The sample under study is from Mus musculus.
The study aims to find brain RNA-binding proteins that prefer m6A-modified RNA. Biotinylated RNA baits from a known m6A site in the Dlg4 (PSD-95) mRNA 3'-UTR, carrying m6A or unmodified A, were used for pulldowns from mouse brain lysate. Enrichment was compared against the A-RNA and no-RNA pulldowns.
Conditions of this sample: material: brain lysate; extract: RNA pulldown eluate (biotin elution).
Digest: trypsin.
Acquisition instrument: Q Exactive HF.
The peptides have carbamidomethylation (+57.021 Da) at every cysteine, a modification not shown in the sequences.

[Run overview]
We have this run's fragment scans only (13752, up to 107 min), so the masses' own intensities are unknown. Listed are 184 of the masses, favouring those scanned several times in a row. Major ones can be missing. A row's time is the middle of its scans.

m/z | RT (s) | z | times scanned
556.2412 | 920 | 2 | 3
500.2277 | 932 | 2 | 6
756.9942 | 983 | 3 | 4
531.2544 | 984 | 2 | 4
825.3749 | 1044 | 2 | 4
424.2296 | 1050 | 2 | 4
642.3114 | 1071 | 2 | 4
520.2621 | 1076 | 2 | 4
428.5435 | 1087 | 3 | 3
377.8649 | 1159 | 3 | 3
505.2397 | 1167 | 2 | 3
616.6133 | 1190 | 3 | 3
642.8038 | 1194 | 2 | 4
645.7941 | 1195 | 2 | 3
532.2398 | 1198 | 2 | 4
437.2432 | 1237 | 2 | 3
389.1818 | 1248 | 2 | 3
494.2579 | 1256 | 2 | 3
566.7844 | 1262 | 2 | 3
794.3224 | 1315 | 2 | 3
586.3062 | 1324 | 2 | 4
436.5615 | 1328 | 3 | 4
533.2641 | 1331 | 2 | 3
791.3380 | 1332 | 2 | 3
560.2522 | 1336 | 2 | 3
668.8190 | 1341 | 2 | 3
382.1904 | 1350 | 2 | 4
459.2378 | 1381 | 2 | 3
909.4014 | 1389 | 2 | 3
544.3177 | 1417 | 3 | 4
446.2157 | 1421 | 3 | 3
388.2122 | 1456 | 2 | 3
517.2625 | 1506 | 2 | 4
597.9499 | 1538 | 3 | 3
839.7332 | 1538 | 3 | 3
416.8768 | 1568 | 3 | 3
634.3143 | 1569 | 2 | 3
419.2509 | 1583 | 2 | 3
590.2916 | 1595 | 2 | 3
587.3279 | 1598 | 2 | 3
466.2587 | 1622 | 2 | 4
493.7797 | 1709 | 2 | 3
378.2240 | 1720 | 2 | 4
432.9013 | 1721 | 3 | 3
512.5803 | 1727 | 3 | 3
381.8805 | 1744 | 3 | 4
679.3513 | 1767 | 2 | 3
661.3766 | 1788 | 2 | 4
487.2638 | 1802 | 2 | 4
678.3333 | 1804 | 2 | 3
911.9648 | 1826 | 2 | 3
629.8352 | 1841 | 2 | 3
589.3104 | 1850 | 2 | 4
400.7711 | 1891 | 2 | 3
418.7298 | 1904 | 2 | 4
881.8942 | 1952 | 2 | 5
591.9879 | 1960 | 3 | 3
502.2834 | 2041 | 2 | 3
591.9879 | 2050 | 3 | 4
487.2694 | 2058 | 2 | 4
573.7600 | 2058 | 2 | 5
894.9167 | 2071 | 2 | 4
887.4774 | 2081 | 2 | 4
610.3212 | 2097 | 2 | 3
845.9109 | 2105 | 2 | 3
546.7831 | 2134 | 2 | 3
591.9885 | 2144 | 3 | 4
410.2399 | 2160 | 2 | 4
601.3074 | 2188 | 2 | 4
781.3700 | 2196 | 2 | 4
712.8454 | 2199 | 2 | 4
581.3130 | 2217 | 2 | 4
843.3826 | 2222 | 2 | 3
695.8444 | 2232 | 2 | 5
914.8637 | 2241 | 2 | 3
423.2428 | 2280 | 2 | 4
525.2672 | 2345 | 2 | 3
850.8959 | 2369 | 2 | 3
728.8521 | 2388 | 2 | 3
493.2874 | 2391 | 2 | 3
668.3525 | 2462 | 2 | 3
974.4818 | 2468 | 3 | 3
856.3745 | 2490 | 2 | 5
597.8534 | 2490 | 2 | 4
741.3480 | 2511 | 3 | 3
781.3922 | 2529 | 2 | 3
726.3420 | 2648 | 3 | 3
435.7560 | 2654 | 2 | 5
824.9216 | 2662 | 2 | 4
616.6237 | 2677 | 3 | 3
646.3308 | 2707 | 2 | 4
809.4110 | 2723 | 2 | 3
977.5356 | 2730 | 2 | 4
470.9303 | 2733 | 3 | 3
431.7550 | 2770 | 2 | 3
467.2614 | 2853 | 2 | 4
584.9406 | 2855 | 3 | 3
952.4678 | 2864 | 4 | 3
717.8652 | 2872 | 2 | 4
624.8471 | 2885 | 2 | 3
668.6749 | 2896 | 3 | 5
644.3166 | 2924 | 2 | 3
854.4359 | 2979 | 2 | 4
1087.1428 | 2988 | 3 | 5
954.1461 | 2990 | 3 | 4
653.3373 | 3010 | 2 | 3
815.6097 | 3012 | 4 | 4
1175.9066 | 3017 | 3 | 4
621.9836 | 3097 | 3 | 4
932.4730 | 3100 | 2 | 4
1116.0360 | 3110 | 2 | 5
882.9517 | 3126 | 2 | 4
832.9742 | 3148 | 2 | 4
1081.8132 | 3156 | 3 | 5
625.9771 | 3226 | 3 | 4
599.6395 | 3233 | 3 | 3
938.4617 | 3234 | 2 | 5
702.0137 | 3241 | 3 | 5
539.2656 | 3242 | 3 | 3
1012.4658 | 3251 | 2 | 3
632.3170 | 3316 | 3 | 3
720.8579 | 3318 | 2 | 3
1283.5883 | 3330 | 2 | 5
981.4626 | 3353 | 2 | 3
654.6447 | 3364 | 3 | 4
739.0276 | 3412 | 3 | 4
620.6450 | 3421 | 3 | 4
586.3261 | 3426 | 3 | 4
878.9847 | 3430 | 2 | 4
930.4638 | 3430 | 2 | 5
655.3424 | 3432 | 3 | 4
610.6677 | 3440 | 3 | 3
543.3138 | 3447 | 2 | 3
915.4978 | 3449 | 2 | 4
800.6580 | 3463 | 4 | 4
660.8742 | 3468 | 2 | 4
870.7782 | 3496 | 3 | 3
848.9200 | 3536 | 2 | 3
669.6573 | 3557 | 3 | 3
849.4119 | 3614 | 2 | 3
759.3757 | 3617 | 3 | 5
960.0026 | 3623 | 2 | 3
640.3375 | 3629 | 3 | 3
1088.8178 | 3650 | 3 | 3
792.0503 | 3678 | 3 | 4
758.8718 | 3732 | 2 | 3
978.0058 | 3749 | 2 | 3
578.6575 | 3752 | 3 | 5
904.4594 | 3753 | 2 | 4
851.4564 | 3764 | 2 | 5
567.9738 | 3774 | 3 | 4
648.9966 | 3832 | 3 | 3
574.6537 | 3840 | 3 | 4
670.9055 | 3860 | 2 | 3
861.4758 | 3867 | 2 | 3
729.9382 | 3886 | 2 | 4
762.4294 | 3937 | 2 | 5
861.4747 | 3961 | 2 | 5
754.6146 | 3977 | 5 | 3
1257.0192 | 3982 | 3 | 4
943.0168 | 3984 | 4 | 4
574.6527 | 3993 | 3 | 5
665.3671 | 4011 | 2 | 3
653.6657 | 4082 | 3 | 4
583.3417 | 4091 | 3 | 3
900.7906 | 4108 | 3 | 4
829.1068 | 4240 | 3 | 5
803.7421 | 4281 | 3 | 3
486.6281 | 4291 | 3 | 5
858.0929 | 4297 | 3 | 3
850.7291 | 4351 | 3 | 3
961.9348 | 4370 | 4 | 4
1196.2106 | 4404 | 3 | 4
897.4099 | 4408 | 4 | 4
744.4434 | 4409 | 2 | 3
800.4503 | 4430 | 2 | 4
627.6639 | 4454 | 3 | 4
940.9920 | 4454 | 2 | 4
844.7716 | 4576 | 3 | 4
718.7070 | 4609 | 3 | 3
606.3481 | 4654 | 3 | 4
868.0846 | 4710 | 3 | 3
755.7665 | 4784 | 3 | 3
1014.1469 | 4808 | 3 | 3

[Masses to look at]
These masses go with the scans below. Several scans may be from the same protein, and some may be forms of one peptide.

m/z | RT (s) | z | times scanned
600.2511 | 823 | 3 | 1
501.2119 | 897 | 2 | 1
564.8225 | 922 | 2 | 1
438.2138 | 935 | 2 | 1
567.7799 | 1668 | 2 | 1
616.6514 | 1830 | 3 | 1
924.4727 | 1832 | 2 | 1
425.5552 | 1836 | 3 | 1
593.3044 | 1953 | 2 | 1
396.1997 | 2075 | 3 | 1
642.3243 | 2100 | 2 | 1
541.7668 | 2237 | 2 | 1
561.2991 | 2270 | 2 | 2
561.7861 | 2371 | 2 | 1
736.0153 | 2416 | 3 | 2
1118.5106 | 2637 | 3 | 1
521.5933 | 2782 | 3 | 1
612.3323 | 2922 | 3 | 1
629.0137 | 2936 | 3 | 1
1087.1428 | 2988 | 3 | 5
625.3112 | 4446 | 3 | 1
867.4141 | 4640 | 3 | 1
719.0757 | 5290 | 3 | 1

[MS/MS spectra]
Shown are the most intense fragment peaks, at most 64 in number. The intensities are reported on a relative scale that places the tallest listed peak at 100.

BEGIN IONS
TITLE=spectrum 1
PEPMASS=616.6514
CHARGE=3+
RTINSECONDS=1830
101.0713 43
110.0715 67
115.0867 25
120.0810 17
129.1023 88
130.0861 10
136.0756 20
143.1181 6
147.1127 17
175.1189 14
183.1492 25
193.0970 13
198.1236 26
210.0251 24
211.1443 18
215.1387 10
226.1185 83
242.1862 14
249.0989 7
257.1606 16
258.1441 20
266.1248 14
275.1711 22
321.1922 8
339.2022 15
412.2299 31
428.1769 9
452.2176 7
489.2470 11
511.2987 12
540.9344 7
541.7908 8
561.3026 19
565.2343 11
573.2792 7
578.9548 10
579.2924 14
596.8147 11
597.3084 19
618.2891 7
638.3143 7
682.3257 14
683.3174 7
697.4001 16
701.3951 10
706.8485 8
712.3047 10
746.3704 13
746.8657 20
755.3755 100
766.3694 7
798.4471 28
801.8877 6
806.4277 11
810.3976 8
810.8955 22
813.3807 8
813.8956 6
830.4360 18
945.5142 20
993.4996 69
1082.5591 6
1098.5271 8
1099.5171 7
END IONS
Fragment matches:
y13++	755.3755
y1-H2O	129.1023
PQ internal	226.1185
imm(H)	110.0715
imm(Q)	101.0713
y3	412.2299
y7	798.4471
PQ-CO internal	198.1236
a2	183.1492
y14-NH3++	810.8955
y2	275.1711
y8	945.5142
y2-NH3	258.1441
y13-NH3++	746.8657
y10-NH3++	597.3084
b2	211.1443
imm(F)	120.0810
y1	147.1127
y2-H2O	257.1606
y6	697.4001
b3	339.2022
y15+++ M+1	579.2924
QH internal	266.1248
y13-H2O++	746.3704
y4	511.2987
y10-H2O++	596.8147
PSDQH internal	565.2343
PSDQHF internal	712.3047
y1-NH3	130.0861
y15+++	578.9548
QPSD internal	428.1769
b3-H2O	321.1922
y14-H2O++	810.3976
y9++	541.7908
y12++	706.8485
b6	638.3143
b7	766.3694
b8++	452.2176
Possible peptides:
1. LPQPSDQHFTSVVHQK - firm
Protein: Unconventional myosin-VI (Myo6, Q64331)

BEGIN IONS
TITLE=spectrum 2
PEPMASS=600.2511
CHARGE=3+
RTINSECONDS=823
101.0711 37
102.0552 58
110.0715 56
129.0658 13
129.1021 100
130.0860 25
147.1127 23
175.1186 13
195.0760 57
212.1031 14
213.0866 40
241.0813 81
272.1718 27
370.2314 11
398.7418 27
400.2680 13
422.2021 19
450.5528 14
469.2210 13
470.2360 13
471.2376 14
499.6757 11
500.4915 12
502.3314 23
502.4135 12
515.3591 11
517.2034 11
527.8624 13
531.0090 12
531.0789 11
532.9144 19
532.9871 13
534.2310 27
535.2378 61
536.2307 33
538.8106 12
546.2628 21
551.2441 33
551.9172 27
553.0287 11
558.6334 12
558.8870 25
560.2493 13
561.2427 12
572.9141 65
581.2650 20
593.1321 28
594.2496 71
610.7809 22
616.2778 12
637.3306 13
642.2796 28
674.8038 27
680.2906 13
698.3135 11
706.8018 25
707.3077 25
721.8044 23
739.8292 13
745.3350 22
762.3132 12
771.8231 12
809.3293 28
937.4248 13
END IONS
Fragment matches:
y1-H2O	129.1021
b2-NH3	241.0813
p-H2O+++	594.2496
imm(E)	102.0552
a1	101.0711
y4	551.2441
y6	809.3293
y10++	642.2796
y4-NH3	534.2310
y11-CH4SO++	674.8038
y11++ M+1	707.3077
y1-NH3	130.0860
y11++	706.8018
y1	147.1127
y6-CH4SO	745.3350
y3	422.2021
y9-NH3++	560.2493
y7++	469.2210
y7	937.4248
y5	680.2906
y12-H2O++	762.3132
Possible peptides:
1. QEEEM[Oxidation]QAKEEEM[Oxidation]QK - firm
Protein: Myosin-11 (Myh11, O08638)

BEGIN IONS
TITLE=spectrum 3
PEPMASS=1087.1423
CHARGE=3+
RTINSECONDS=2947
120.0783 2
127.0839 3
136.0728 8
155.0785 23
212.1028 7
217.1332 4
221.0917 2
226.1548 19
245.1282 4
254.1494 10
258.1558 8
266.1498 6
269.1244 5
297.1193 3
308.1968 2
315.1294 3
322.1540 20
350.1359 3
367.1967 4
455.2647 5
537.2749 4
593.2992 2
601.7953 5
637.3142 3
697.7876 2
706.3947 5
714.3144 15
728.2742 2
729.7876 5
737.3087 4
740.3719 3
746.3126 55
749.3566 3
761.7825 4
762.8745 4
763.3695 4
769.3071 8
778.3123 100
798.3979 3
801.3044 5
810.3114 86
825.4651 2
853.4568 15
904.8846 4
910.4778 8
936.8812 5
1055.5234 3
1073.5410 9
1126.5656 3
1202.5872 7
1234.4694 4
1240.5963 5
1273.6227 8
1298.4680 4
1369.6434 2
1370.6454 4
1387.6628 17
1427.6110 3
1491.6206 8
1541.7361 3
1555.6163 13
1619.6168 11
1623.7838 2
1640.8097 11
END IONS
Fragment matches: no ion series assigned
Possible peptides: unidentified

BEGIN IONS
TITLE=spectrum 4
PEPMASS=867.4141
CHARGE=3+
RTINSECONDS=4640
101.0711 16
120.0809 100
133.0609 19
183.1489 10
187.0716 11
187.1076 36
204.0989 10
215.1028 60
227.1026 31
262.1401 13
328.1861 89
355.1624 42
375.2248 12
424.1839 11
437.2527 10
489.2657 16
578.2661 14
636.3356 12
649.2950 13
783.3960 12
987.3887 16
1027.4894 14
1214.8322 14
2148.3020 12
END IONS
Fragment matches:
imm(F)	120.0809
b3	328.1861
b2	215.1028
PEQ internal	355.1624
a2	187.1076
PE internal	227.1026
y4	489.2657
imm(Q)	101.0711
y2	262.1401
y5	636.3356
y3	375.2248
y6	783.3960
EFF internal	424.1839
GE internal	187.0716
Possible peptides:
1. DVILPEQSPGEFDFNEFFNLDK - good
Protein: Eukaryotic translation initiation factor 4E transporter (Eif4enif1, Q9EST3)

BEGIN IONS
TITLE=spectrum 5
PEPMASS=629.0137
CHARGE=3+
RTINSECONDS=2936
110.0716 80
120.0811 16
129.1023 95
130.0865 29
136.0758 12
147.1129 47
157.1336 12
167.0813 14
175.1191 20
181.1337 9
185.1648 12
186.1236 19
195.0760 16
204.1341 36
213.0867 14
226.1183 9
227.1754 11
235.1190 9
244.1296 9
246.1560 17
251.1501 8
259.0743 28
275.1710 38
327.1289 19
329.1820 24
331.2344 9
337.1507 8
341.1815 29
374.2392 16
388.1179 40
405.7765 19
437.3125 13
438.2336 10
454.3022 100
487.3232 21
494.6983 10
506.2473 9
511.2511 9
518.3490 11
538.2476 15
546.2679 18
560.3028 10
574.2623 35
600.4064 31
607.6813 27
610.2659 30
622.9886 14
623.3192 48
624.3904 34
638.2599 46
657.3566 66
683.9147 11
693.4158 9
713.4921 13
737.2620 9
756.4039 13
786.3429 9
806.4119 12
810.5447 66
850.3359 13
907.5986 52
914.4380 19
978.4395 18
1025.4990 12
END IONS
Fragment matches:
y9++	454.3022
y1-H2O	129.1023
imm(H)	110.0716
y8	810.5447
y9	907.5986
y1	147.1129
b5	638.2599
b3	388.1179
y3	275.1710
y2	204.1341
b5-CH4SO	574.2623
y12++	624.3904
y6	600.4064
a5	610.2659
y1-NH3	130.0865
PDK internal	341.1815
b2	259.0743
p-CH4SO+++	607.6813
y5	487.3232
y2-H2O	186.1236
y8++	405.7765
b8-CH4SO	914.4380
b8	978.4395
b2-CH4SO	195.0760
y4	374.2392
b9++	538.2476
PD internal	213.0867
b7	850.3359
y7	713.4921
b13++	756.4039
PILL internal	437.3125
IL internal	227.1754
y10++	518.3490
y13-H2O++	683.9147
PDKP internal	438.2336
HP internal	235.1190
DK internal	244.1296
b7-CH4SO	786.3429
LH internal	251.1501
Possible peptides:
1. [Gln->pyro-Glu]-QM[Oxidation]ELHPDKPPILLVAGK - firm
Protein: Unconventional myosin-VI (Myo6, Q64331)

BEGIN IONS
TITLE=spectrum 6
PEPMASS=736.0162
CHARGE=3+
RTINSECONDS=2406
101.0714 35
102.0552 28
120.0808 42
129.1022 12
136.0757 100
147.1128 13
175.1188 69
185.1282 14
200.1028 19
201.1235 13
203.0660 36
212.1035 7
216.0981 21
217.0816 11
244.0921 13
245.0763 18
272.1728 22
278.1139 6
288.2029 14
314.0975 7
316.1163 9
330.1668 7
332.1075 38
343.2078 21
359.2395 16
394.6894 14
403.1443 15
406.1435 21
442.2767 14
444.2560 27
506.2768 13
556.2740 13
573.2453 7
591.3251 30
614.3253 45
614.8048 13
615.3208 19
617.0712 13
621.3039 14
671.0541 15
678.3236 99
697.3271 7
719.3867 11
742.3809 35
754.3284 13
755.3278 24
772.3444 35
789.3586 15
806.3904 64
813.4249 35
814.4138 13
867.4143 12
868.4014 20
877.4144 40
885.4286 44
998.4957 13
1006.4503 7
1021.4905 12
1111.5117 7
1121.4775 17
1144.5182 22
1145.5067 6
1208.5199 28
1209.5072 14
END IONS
Fragment matches:
y6	678.3236
y1	175.1188
y7	806.3904
y6-CH4SO	614.3253
b8	885.4286
y8	877.4144
SDE internal	332.1075
SD internal	203.0660
b7	772.3444
imm(Q)	101.0714
y8-CH4SO	813.4249
y7-CH4SO	742.3809
imm(E)	102.0552
y11	1208.5199
b7-NH3	755.3278
y11-CH4SO	1144.5182
NE-CO internal	216.0981
b8-NH3	868.4014
AQ internal	200.1028
DE internal	245.0763
y10	1121.4775
y3	359.2395
y7-NH3	789.3586
SDEA internal	403.1443
y2	288.2029
y4-CH4SO	442.2767
b2	185.1282
y5	621.3039
y7-H2O++	394.6894
b7-H2O	754.3284
IS internal	201.1235
NE internal	244.0921
b9	998.4957
y4	506.2768
b5	556.2740
b8-H2O	867.4143
ES internal	217.0816
DEA internal	316.1163
SEL internal	330.1668
SDE-H2O internal	314.0975
y9	1006.4503
Possible peptides:
1. IAQNESELISDEAQGDM[Oxidation]ALR - firm
Protein: Unconventional myosin-VI (Myo6, Q64331)

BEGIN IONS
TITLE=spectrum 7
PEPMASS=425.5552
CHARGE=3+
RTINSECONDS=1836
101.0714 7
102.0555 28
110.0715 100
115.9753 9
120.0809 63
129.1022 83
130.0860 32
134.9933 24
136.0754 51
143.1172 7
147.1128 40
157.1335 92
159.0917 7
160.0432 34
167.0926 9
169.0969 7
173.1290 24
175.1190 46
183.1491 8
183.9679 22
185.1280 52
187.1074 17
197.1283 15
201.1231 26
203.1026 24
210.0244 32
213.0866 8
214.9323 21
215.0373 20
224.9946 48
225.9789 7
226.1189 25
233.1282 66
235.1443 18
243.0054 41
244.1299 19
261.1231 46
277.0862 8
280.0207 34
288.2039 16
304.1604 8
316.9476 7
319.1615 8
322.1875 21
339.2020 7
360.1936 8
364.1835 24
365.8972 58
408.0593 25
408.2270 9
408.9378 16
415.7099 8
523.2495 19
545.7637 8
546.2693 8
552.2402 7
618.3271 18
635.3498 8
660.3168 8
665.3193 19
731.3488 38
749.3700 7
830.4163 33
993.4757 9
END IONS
Fragment matches:
imm(H)	110.0715
a2	157.1335
y1-H2O	129.1022
imm(F)	120.0809
b2	185.1280
imm(Y)	136.0754
y1	147.1128
y6	731.3488
y7	830.4163
y1-NH3	130.0860
y9+++	364.1835
y4	523.2495
y2-NH3	244.1299
y3	408.2270
y8	993.4757
y9++ M+1	546.2693
y7++	415.7099
PYV internal	360.1936
y5	660.3168
y9++	545.7637
Possible peptides:
1. IAPYVAHN[Deamidated]FNK - good
2. IAPYVAHNFN[Deamidated]K - speculative
The fragments leave the site open.
Protein: Pyruvate carboxylase, mitochondrial (Pc, Q05920)

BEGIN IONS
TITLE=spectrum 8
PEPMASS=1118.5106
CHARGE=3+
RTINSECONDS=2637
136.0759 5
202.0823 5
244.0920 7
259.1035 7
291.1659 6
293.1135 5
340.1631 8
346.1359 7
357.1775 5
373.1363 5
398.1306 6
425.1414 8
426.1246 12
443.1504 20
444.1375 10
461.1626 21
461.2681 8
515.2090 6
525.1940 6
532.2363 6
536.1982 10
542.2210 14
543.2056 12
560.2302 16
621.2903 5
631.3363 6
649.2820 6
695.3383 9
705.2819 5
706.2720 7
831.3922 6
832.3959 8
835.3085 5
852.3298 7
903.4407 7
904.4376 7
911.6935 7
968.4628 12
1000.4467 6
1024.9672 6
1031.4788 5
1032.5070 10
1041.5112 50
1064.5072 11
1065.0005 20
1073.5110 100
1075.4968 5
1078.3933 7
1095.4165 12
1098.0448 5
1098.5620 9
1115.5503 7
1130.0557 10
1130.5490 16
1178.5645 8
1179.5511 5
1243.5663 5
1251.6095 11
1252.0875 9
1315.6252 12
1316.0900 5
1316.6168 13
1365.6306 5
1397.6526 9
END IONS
Fragment matches:
y20++	1073.5110
y20-CH4SO++	1041.5112
b5	461.1626
b5-H2O	443.1504
y20-NH3++	1065.0005
b6	560.2302
y21++ M+1	1130.5490
b6-H2O	542.2210
b6-NH3	543.2056
y12	1315.6252
b10	1095.4165
y20-H2O++	1064.5072
y23++	1251.6095
y21++	1130.0557
b5-NH3	444.1375
YENE internal	536.1982
y7	695.3383
y25++	1397.6526
y8	832.3959
PGGQ internal	340.1631
y11	1178.5645
y5	461.2681
b4	346.1359
b3	259.1035
y9 M+1	904.4376
EN internal	244.0920
b8	852.3298
y9	903.4407
b10-NH3	1078.3933
b7-NH3	706.2720
y19++	1024.9672
y3	291.1659
a6	532.2363
y7-CH4SO	631.3363
YE internal	293.1135
NEI internal	357.1775
y21-CH4SO++	1098.0448
NS internal	202.0823
b7-H2O	705.2819
imm(Y)	136.0759
y10	1031.4788
ENE internal	373.1363
b8-NH3	835.3085
Possible peptides:
1. SGNSDVYENEIPGGQYTNLHFQAHSM[Oxidation]GLGSK - firm
Protein: Pyruvate carboxylase, mitochondrial (Pc, Q05920)

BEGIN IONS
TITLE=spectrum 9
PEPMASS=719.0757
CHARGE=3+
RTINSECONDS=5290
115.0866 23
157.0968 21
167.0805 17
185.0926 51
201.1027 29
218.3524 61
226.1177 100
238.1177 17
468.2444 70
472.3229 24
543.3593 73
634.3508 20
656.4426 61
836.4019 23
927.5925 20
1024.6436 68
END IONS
Fragment matches:
y5	543.3593
PQLE internal	468.2444
y10	1024.6436
y6	656.4426
y4	472.3229
b6	634.3508
y9	927.5925
Possible peptides:
1. [Gln->pyro-Glu]-QALPQLEPSPSPSALLALLAR - good
Protein: Calmodulin-regulated spectrin-associated protein 3 (Camsap3, Q80VC9)

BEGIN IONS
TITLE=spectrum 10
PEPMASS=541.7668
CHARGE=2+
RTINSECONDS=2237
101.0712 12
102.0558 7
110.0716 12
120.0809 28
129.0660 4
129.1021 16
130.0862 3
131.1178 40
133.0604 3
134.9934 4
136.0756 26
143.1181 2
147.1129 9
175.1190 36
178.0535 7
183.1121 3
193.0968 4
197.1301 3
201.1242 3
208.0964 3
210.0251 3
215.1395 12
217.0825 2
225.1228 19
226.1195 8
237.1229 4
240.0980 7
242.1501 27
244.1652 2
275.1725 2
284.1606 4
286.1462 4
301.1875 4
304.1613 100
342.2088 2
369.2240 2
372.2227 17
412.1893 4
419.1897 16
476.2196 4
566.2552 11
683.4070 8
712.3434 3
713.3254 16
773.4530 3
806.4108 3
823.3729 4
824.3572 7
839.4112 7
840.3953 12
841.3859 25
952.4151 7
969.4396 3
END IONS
Fragment matches:
y2	304.1613
y1	175.1190
imm(F)	120.0809
b2	242.1501
y6	841.3859
b2-NH3	225.1228
y3	419.1897
y5	713.3254
imm(Q)	101.0712
y4	566.2552
y7-NH3	952.4151
y6-NH3	824.3572
imm(E)	102.0558
y7-H2O++	476.2196
y6-H2O++	412.1893
y6-H2O	823.3729
y7	969.4396
a3	342.2088
Possible peptides:
1. LQQFFN[Deamidated]ER - firm
Protein: Unconventional myosin-VI (Myo6, Q64331)

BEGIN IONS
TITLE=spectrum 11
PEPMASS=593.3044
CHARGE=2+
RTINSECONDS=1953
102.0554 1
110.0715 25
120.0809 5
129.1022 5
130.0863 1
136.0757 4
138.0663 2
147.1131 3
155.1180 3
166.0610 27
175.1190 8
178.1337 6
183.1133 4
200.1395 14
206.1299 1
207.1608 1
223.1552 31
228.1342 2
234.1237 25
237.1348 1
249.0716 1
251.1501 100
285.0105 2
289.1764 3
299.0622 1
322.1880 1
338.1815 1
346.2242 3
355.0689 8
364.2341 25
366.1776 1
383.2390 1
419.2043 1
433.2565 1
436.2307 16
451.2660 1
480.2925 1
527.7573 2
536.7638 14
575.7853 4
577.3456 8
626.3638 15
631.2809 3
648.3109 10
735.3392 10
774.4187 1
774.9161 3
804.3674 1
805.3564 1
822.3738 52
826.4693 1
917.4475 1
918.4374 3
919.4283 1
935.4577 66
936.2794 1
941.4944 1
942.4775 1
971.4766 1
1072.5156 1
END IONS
Fragment matches:
b2	251.1501
y8	935.4577
y7	822.3738
a2	223.1552
imm(H)	110.0715
b3	364.2341
y3	436.2307
y9++	536.7638
y5	648.3109
y6	735.3392
y1	175.1190
imm(F)	120.0809
y5-NH3	631.2809
b3-H2O	346.2242
y8-NH3	918.4374
y9-H2O++	527.7573
y8-H2O	917.4475
y3-NH3	419.2043
y7-H2O	804.3674
HLS internal	338.1815
b4	451.2660
b4-H2O	433.2565
y9	1072.5156
y2	322.1880
Possible peptides:
1. LHLSSPDNFR - firm
Protein: Unconventional myosin-VI (Myo6, Q64331)

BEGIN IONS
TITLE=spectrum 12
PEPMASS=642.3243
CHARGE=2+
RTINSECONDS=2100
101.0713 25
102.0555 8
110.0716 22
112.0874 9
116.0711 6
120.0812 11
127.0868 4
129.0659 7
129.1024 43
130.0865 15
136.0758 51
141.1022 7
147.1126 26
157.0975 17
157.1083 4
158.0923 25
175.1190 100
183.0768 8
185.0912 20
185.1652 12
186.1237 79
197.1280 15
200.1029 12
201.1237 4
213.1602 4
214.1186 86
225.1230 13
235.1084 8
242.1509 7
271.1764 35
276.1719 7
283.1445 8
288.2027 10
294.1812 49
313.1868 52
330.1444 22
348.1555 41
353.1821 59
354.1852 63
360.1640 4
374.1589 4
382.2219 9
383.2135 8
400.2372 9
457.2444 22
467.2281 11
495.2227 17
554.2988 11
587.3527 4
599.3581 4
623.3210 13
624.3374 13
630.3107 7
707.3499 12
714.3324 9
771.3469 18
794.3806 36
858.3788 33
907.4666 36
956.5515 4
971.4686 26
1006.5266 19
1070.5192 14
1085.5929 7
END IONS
Fragment matches:
y1	175.1190
b2	214.1186
a2	186.1237
b3	313.1868
y9-CH4SO	907.4666
y8-CH4SO	794.3806
y8	858.3788
y9	971.4686
y1-NH3	158.0923
y10-CH4SO	1006.5266
y7	771.3469
y7-CH4SO	707.3499
imm(F)	120.0812
imm(R-NH3)	112.0874
y1-H2O	157.1083
Possible peptides:
1. NVVLSGGSTM[Oxidation]FR - firm
Protein: Actin-related protein 3B (Actr3b, Q641P0)

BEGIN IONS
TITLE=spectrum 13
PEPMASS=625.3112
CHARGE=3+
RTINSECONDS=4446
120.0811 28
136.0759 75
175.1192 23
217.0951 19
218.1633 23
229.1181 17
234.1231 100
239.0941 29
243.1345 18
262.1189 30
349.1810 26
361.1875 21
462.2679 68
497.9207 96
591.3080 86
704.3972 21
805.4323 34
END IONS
Fragment matches:
a2	234.1231
y5	591.3080
imm(Y)	136.0759
y4	462.2679
y7	805.4323
b2	262.1189
imm(F)	120.0811
y3	349.1810
y1	175.1192
y6	704.3972
b3	361.1875
LE internal	243.1345
VE internal	229.1181
Possible peptides:
1. NFVESLYDTTLELSSR - firm
Protein: Protein furry homolog (Fry, E9Q8I9)

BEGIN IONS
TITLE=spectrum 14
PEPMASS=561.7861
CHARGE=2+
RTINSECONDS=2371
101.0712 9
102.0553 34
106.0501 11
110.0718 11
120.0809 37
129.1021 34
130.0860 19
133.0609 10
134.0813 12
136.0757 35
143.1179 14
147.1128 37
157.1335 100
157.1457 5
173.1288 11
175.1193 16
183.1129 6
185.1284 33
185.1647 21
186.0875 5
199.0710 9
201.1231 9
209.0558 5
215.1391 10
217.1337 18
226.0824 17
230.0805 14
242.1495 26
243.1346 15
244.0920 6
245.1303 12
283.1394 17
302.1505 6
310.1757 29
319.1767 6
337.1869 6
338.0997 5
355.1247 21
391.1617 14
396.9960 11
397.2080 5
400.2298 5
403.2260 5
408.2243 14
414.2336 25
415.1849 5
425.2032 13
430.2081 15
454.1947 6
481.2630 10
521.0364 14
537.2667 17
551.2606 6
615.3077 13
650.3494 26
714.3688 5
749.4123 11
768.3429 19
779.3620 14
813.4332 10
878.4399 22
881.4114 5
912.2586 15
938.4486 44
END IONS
Fragment matches:
a2	157.1335
y8	938.4486
y1	147.1128
imm(Y)	136.0757
y1-H2O	129.1021
imm(E)	102.0553
b2	185.1284
y2	310.1757
b3	242.1495
y6	768.3429
y1-NH3	130.0860
y3	425.2032
GLN[Deamidated]E internal	415.1849
Possible peptides:
1. ALGLN[Deamidated]EVDYK - good
Protein: Unconventional myosin-VI (Myo6, Q64331)

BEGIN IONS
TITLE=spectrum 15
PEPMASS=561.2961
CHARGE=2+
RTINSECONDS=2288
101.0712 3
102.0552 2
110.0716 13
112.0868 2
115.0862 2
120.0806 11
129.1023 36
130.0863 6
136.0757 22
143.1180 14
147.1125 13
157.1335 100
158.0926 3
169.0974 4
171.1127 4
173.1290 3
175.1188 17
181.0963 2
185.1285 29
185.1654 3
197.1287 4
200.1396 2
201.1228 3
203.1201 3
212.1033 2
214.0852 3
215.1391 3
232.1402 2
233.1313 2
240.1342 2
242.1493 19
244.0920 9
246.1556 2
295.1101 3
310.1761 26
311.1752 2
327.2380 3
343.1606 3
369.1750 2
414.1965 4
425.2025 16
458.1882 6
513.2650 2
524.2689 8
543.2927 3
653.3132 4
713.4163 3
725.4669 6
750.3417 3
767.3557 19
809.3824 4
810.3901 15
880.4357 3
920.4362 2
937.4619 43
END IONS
Compared with scan 14, this peptide measures about 0.98 Da lighter. Shared peaks include scan 14's b2, b3, y1, y2 and y3. Shifted by that mass: that scan's y6 to 767.3557, y8 to 937.4619.
Fragment matches:
a2	157.1335
y8	937.4619
y1-H2O	129.1023
b2	185.1285
y2	310.1761
imm(Y)	136.0757
y6	767.3557
b3	242.1493
y3	425.2025
LG-CO internal	143.1180
y1	147.1125
NE internal	244.0920
y4	524.2689
NEVD internal	458.1882
y1-NH3	130.0863
y5	653.3132
GLNE internal	414.1965
LG internal	171.1127
y7	880.4357
NEV internal	343.1606
y8-NH3	920.4362
imm(E)	102.0552
Possible peptides:
1. ALGLNEVDYK - firm
Protein: Unconventional myosin-VI (Myo6, Q64331)

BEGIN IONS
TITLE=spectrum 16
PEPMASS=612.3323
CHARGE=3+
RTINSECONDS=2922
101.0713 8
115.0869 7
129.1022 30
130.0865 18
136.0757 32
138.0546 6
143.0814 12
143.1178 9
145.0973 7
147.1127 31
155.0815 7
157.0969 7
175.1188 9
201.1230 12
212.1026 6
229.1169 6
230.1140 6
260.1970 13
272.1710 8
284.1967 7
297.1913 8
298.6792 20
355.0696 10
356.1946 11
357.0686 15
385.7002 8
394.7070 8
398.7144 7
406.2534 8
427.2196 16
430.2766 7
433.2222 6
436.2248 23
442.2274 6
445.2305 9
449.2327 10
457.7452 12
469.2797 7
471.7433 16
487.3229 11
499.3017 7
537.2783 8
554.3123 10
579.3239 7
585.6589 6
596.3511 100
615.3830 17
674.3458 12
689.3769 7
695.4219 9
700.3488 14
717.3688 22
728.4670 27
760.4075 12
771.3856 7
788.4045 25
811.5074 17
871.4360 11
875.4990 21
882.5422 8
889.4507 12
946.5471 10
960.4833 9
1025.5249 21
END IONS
Fragment matches:
imm(Y)	136.0757
y1	147.1127
y1-H2O	129.1022
y6	728.4670
b7	788.4045
b6	717.3688
y7	875.4990
y1-NH3	130.0865
y7-CH4SO	811.5074
y5	615.3830
b9-H2O++	471.7433
b6-NH3	700.3488
y2	260.1970
a7	760.4075
b8	889.4507
b8-H2O	871.4360
y4	487.3229
LQN internal	356.1946
y8	946.5471
b8++	445.2305
b9	960.4833
b7-H2O++	385.7002
b5-NH3	537.2783
b7++	394.7070
y8-CH4SO	882.5422
a1	101.0713
a6	689.3769
b7-NH3	771.3856
LQNL internal	469.2797
Possible peptides:
1. QARPTYATAM[Oxidation]LQNLLK - firm
Protein: Unconventional myosin-VI (Myo6, Q64331)
Probably co-isolated: AASPAKPSSLDLVPNLPR (3+), giving b2 143.0814, y1 175.1188, b3 230.1140, y2 272.1710, y4 499.3017, y5 596.3511, y6 695.4219, b11 1025.5249

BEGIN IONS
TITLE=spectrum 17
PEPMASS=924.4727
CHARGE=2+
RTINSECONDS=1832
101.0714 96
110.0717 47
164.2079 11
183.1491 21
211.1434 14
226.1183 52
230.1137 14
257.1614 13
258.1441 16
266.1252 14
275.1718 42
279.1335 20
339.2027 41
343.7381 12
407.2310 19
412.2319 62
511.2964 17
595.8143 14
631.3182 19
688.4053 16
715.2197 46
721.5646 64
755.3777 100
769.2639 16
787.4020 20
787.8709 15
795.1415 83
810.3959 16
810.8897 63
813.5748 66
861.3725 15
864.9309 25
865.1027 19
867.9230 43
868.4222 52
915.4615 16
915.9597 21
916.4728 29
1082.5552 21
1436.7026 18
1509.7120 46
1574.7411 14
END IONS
Same neutral mass as scan 1, in a different charge state and at about the same time. Shared peaks include scan 1's b2, b3, y2, y3, y4 and y13++.
Fragment matches:
y13++	755.3777
imm(Q)	101.0714
y14-NH3++	810.8897
y3	412.2319
y15++ M+1	868.4222
PQ internal	226.1183
imm(H)	110.0717
y15++	867.9230
y2	275.1718
b3	339.2027
y9	1082.5552
p-NH3++	915.9597
a2	183.1491
b14++	787.4020
b13	1436.7026
y4	511.2964
y2-NH3	258.1441
p-H2O++	915.4615
y14-H2O++	810.3959
QH internal	266.1252
b2	211.1434
y2-H2O	257.1614
Possible peptides:
1. LPQPSDQHFTSVVHQK - good
Protein: Unconventional myosin-VI (Myo6, Q64331)

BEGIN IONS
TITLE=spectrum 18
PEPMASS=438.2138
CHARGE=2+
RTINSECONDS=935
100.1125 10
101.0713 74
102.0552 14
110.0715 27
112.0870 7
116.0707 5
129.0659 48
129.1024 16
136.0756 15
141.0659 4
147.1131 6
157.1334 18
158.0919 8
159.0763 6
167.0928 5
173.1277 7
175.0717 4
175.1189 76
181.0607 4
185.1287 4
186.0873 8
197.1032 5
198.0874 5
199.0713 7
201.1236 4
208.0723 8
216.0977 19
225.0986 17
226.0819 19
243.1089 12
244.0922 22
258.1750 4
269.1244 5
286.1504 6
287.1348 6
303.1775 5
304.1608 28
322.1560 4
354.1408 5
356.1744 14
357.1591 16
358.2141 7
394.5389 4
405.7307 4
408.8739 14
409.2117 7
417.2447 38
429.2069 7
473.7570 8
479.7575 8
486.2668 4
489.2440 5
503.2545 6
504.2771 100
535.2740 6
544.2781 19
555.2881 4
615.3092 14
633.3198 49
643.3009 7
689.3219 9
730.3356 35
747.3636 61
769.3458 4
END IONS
Fragment matches:
y4	504.2771
y1	175.1189
a2	101.0713
y6	747.3636
y5	633.3198
b2	129.0659
y3	417.2447
y6-NH3	730.3356
y2	304.1608
NE internal	244.0922
NE-CO internal	216.0977
b3-NH3	226.0819
b3-H2O	225.0986
y5-H2O	615.3092
imm(E)	102.0552
b3	243.1089
y1-NH3	158.0919
AN internal	186.0873
SL-CO internal	173.1277
p-H2O++	429.2069
imm(R-NH3)	112.0870
y2-H2O	286.1504
y2-NH3	287.1348
b4-H2O	354.1408
y4-H2O	486.2668
SL internal	201.1236
Possible peptides:
1. GANESLER - firm
Protein: Alpha-internexin (Ina, P46660)

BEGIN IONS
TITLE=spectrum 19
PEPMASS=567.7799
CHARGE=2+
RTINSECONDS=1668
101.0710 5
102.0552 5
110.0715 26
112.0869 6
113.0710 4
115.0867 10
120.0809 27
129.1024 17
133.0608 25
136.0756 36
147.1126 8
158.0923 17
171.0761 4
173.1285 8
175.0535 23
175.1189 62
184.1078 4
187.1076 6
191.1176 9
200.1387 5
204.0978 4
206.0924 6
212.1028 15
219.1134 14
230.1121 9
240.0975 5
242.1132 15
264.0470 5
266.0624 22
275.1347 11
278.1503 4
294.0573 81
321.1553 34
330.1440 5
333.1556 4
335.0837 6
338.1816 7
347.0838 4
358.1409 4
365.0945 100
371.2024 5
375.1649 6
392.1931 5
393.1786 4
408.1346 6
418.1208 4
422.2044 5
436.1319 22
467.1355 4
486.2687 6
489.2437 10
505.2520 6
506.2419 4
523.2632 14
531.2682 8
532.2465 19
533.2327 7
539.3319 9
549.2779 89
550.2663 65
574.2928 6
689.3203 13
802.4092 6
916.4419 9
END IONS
Fragment matches:
y1	175.1189
imm(F)	120.0809
y1-NH3	158.0923
b2	219.1134
y6	689.3203
a2	191.1176
y8	916.4419
y7	802.4092
imm(R-NH3)	112.0869
y5	574.2928
imm(Q)	101.0710
imm(E)	102.0552
b3	333.1556
Possible peptides:
1. FANLN[Deamidated]EQAAR - firm
Protein: Alpha-internexin (Ina, P46660)

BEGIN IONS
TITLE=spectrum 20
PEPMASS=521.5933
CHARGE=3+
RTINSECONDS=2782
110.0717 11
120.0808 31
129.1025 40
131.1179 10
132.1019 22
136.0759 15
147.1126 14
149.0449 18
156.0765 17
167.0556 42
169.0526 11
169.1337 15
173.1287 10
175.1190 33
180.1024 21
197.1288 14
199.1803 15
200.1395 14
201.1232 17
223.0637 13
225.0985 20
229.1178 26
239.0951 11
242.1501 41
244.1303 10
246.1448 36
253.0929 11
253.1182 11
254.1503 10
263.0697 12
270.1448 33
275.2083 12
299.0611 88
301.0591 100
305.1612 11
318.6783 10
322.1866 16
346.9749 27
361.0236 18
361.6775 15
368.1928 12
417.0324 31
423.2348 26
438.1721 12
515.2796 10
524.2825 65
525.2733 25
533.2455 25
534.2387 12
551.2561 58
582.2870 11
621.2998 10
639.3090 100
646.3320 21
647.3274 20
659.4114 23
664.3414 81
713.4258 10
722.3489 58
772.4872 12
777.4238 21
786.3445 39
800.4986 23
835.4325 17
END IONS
Fragment matches:
y5	639.3090
b6	664.3414
y4	524.2825
y6-CH4SO	722.3489
b5	551.2561
y6	786.3445
y1	175.1190
imm(F)	120.0808
y3	423.2348
b5-H2O	533.2455
b6-H2O	646.3320
b7	777.4238
a2	225.0985
y7-CH4SO	835.4325
y2	322.1866
b4	438.1721
b2	253.0929
imm(H)	110.0717
y2-NH3	305.1612
b11++	621.2998
Possible peptides:
1. N[Deamidated]HQGLLLM[Oxidation]DTTFR - firm
Protein: Pyruvate carboxylase, mitochondrial (Pc, Q05920)

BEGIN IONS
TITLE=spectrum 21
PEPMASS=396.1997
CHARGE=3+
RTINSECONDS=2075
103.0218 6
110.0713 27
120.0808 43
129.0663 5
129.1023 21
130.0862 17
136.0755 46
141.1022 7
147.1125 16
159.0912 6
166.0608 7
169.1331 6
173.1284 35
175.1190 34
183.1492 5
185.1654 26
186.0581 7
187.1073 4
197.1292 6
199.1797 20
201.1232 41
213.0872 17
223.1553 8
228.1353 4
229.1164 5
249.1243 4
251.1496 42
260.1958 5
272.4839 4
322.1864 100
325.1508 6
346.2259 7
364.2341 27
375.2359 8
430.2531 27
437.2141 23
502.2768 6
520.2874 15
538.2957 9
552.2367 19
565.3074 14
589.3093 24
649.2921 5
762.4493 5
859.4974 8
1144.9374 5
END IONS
Relative to scan 11, the neutral mass is about 0.98 Da heavier. Shared peaks include scan 11's b2, b3, y1 and y2. Shifted by that mass: that scan's y3 to 437.2141, y5 to 649.2921.
Fragment matches:
y2	322.1864
imm(F)	120.0808
b2	251.1496
LS internal	201.1232
LS-CO internal	173.1284
y1	175.1190
imm(H)	110.0713
b3	364.2341
y3	437.2141
y4	552.2367
PD internal	213.0872
b5-H2O	520.2874
b5	538.2957
a2	223.1553
b3-H2O	346.2259
y5++	325.1508
y5	649.2921
Possible peptides:
1. LHLSSPDN[Deamidated]FR - firm
Protein: Unconventional myosin-VI (Myo6, Q64331)

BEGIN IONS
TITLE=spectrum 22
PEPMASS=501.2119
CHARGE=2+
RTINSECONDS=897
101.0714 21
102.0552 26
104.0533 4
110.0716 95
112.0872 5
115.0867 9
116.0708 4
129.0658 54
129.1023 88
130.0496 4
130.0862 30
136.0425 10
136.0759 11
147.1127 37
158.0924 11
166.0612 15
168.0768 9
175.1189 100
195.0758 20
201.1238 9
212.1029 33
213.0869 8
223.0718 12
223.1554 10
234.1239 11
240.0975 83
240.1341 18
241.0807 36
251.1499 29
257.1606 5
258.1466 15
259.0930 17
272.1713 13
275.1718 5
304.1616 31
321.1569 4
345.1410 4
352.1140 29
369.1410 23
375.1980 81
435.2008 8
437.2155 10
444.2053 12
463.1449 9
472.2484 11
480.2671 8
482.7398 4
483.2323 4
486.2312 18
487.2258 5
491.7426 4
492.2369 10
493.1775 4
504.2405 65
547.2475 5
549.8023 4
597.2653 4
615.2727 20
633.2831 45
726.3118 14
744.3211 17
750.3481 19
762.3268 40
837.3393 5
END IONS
Fragment matches:
y1	175.1189
b2	240.0975
y3	375.1980
y4	504.2405
y5	633.2831
y6	762.3268
EE-H2O internal	241.0807
a2	212.1029
y2	304.1616
b3-NH3	352.1140
imm(E)	102.0552
b3	369.1410
imm(Q)	101.0714
y5-H2O	615.2727
y4-H2O	486.2312
EE internal	259.0930
y6-H2O	744.3211
b2-NH3	223.0718
y1-NH3	158.0924
imm(R-NH3)	112.0872
Possible peptides:
1. [Gln->pyro-Glu]-QQEEEAER - firm
Protein: Unconventional myosin-VI (Myo6, Q64331)

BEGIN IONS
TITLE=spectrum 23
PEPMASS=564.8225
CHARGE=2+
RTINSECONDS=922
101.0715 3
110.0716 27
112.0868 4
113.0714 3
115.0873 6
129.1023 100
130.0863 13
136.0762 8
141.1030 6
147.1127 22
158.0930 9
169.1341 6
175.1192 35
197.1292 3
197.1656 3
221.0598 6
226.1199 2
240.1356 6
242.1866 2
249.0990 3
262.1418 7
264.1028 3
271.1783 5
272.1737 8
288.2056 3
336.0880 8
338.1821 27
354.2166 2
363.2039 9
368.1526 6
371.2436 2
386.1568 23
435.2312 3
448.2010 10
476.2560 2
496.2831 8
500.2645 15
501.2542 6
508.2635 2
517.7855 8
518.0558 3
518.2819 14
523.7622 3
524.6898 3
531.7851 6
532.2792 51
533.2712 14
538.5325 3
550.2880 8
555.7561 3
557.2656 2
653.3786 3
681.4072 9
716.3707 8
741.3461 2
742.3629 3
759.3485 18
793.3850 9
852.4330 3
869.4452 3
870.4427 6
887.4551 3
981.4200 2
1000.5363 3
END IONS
Fragment matches:
y1-H2O	129.1023
y1	147.1127
y1-NH3	130.0863
y7-NH3	870.4427
y7	887.4551
b7++	435.2312
y6-NH3	742.3629
b7	869.4452
imm(Q)	101.0715
y8	1000.5363
b7-NH3	852.4330
b2	242.1866
Possible peptides:
1. KLQQEQNLK - good
Protein: Coiled-coil domain-containing protein 177 (Ccdc177, Q3UHB8)

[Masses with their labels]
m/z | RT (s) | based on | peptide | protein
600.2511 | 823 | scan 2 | QEEEM[Oxidation]QAKEEEM[Oxidation]QK | Myh11
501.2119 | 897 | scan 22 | [Gln->pyro-Glu]-QQEEEAER | Myo6
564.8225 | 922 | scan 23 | KLQQEQNLK | Ccdc177
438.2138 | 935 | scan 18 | GANESLER | Ina
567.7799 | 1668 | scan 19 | FANLN[Deamidated]EQAAR | Ina
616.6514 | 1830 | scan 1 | LPQPSDQHFTSVVHQK | Myo6
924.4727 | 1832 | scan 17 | LPQPSDQHFTSVVHQK | Myo6
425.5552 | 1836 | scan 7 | IAPYVAHN[Deamidated]FNK (site uncertain) | Pc
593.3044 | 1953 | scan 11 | LHLSSPDNFR | Myo6
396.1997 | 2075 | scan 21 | LHLSSPDN[Deamidated]FR | Myo6
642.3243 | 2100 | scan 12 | NVVLSGGSTM[Oxidation]FR | Actr3b
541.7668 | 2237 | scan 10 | LQQFFN[Deamidated]ER | Myo6
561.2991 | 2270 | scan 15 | ALGLNEVDYK | Myo6
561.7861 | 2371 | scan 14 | ALGLN[Deamidated]EVDYK | Myo6
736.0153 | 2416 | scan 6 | IAQNESELISDEAQGDM[Oxidation]ALR | Myo6
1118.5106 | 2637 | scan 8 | SGNSDVYENEIPGGQYTNLHFQAHSM[Oxidation]GLGSK | Pc
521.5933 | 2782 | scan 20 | N[Deamidated]HQGLLLM[Oxidation]DTTFR | Pc
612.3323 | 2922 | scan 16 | QARPTYATAM[Oxidation]LQNLLK | Myo6
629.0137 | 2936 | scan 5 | [Gln->pyro-Glu]-QM[Oxidation]ELHPDKPPILLVAGK | Myo6
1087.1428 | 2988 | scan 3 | unassigned | -
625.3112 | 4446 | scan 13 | NFVESLYDTTLELSSR | Fry
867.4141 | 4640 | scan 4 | DVILPEQSPGEFDFNEFFNLDK | Eif4enif1
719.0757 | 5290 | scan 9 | [Gln->pyro-Glu]-QALPQLEPSPSPSALLALLAR | Camsap3

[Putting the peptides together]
- Scans 1, 5, 6, 10, 11, 14, 15, 16, 17, 21 and 22: 8 peptides of Unconventional myosin-VI (Myo6, Q64331). These scans cover residues 263-272, 480-487, 535-550, 741-750, 918-925, 1016-1035, 1182-1198 and 1247-1262 of its 1262 residues.
- Scans 7, 8 and 20: 3 peptides of Pyruvate carboxylase, mitochondrial (Pc, Q05920). These scans cover residues 559-571, 590-600 and 856-886 of its 1178 residues.
- Scans 18 and 19: 2 peptides of Alpha-internexin (Ina, P46660). These scans cover residues 291-300 and 331-338 of its 501 residues.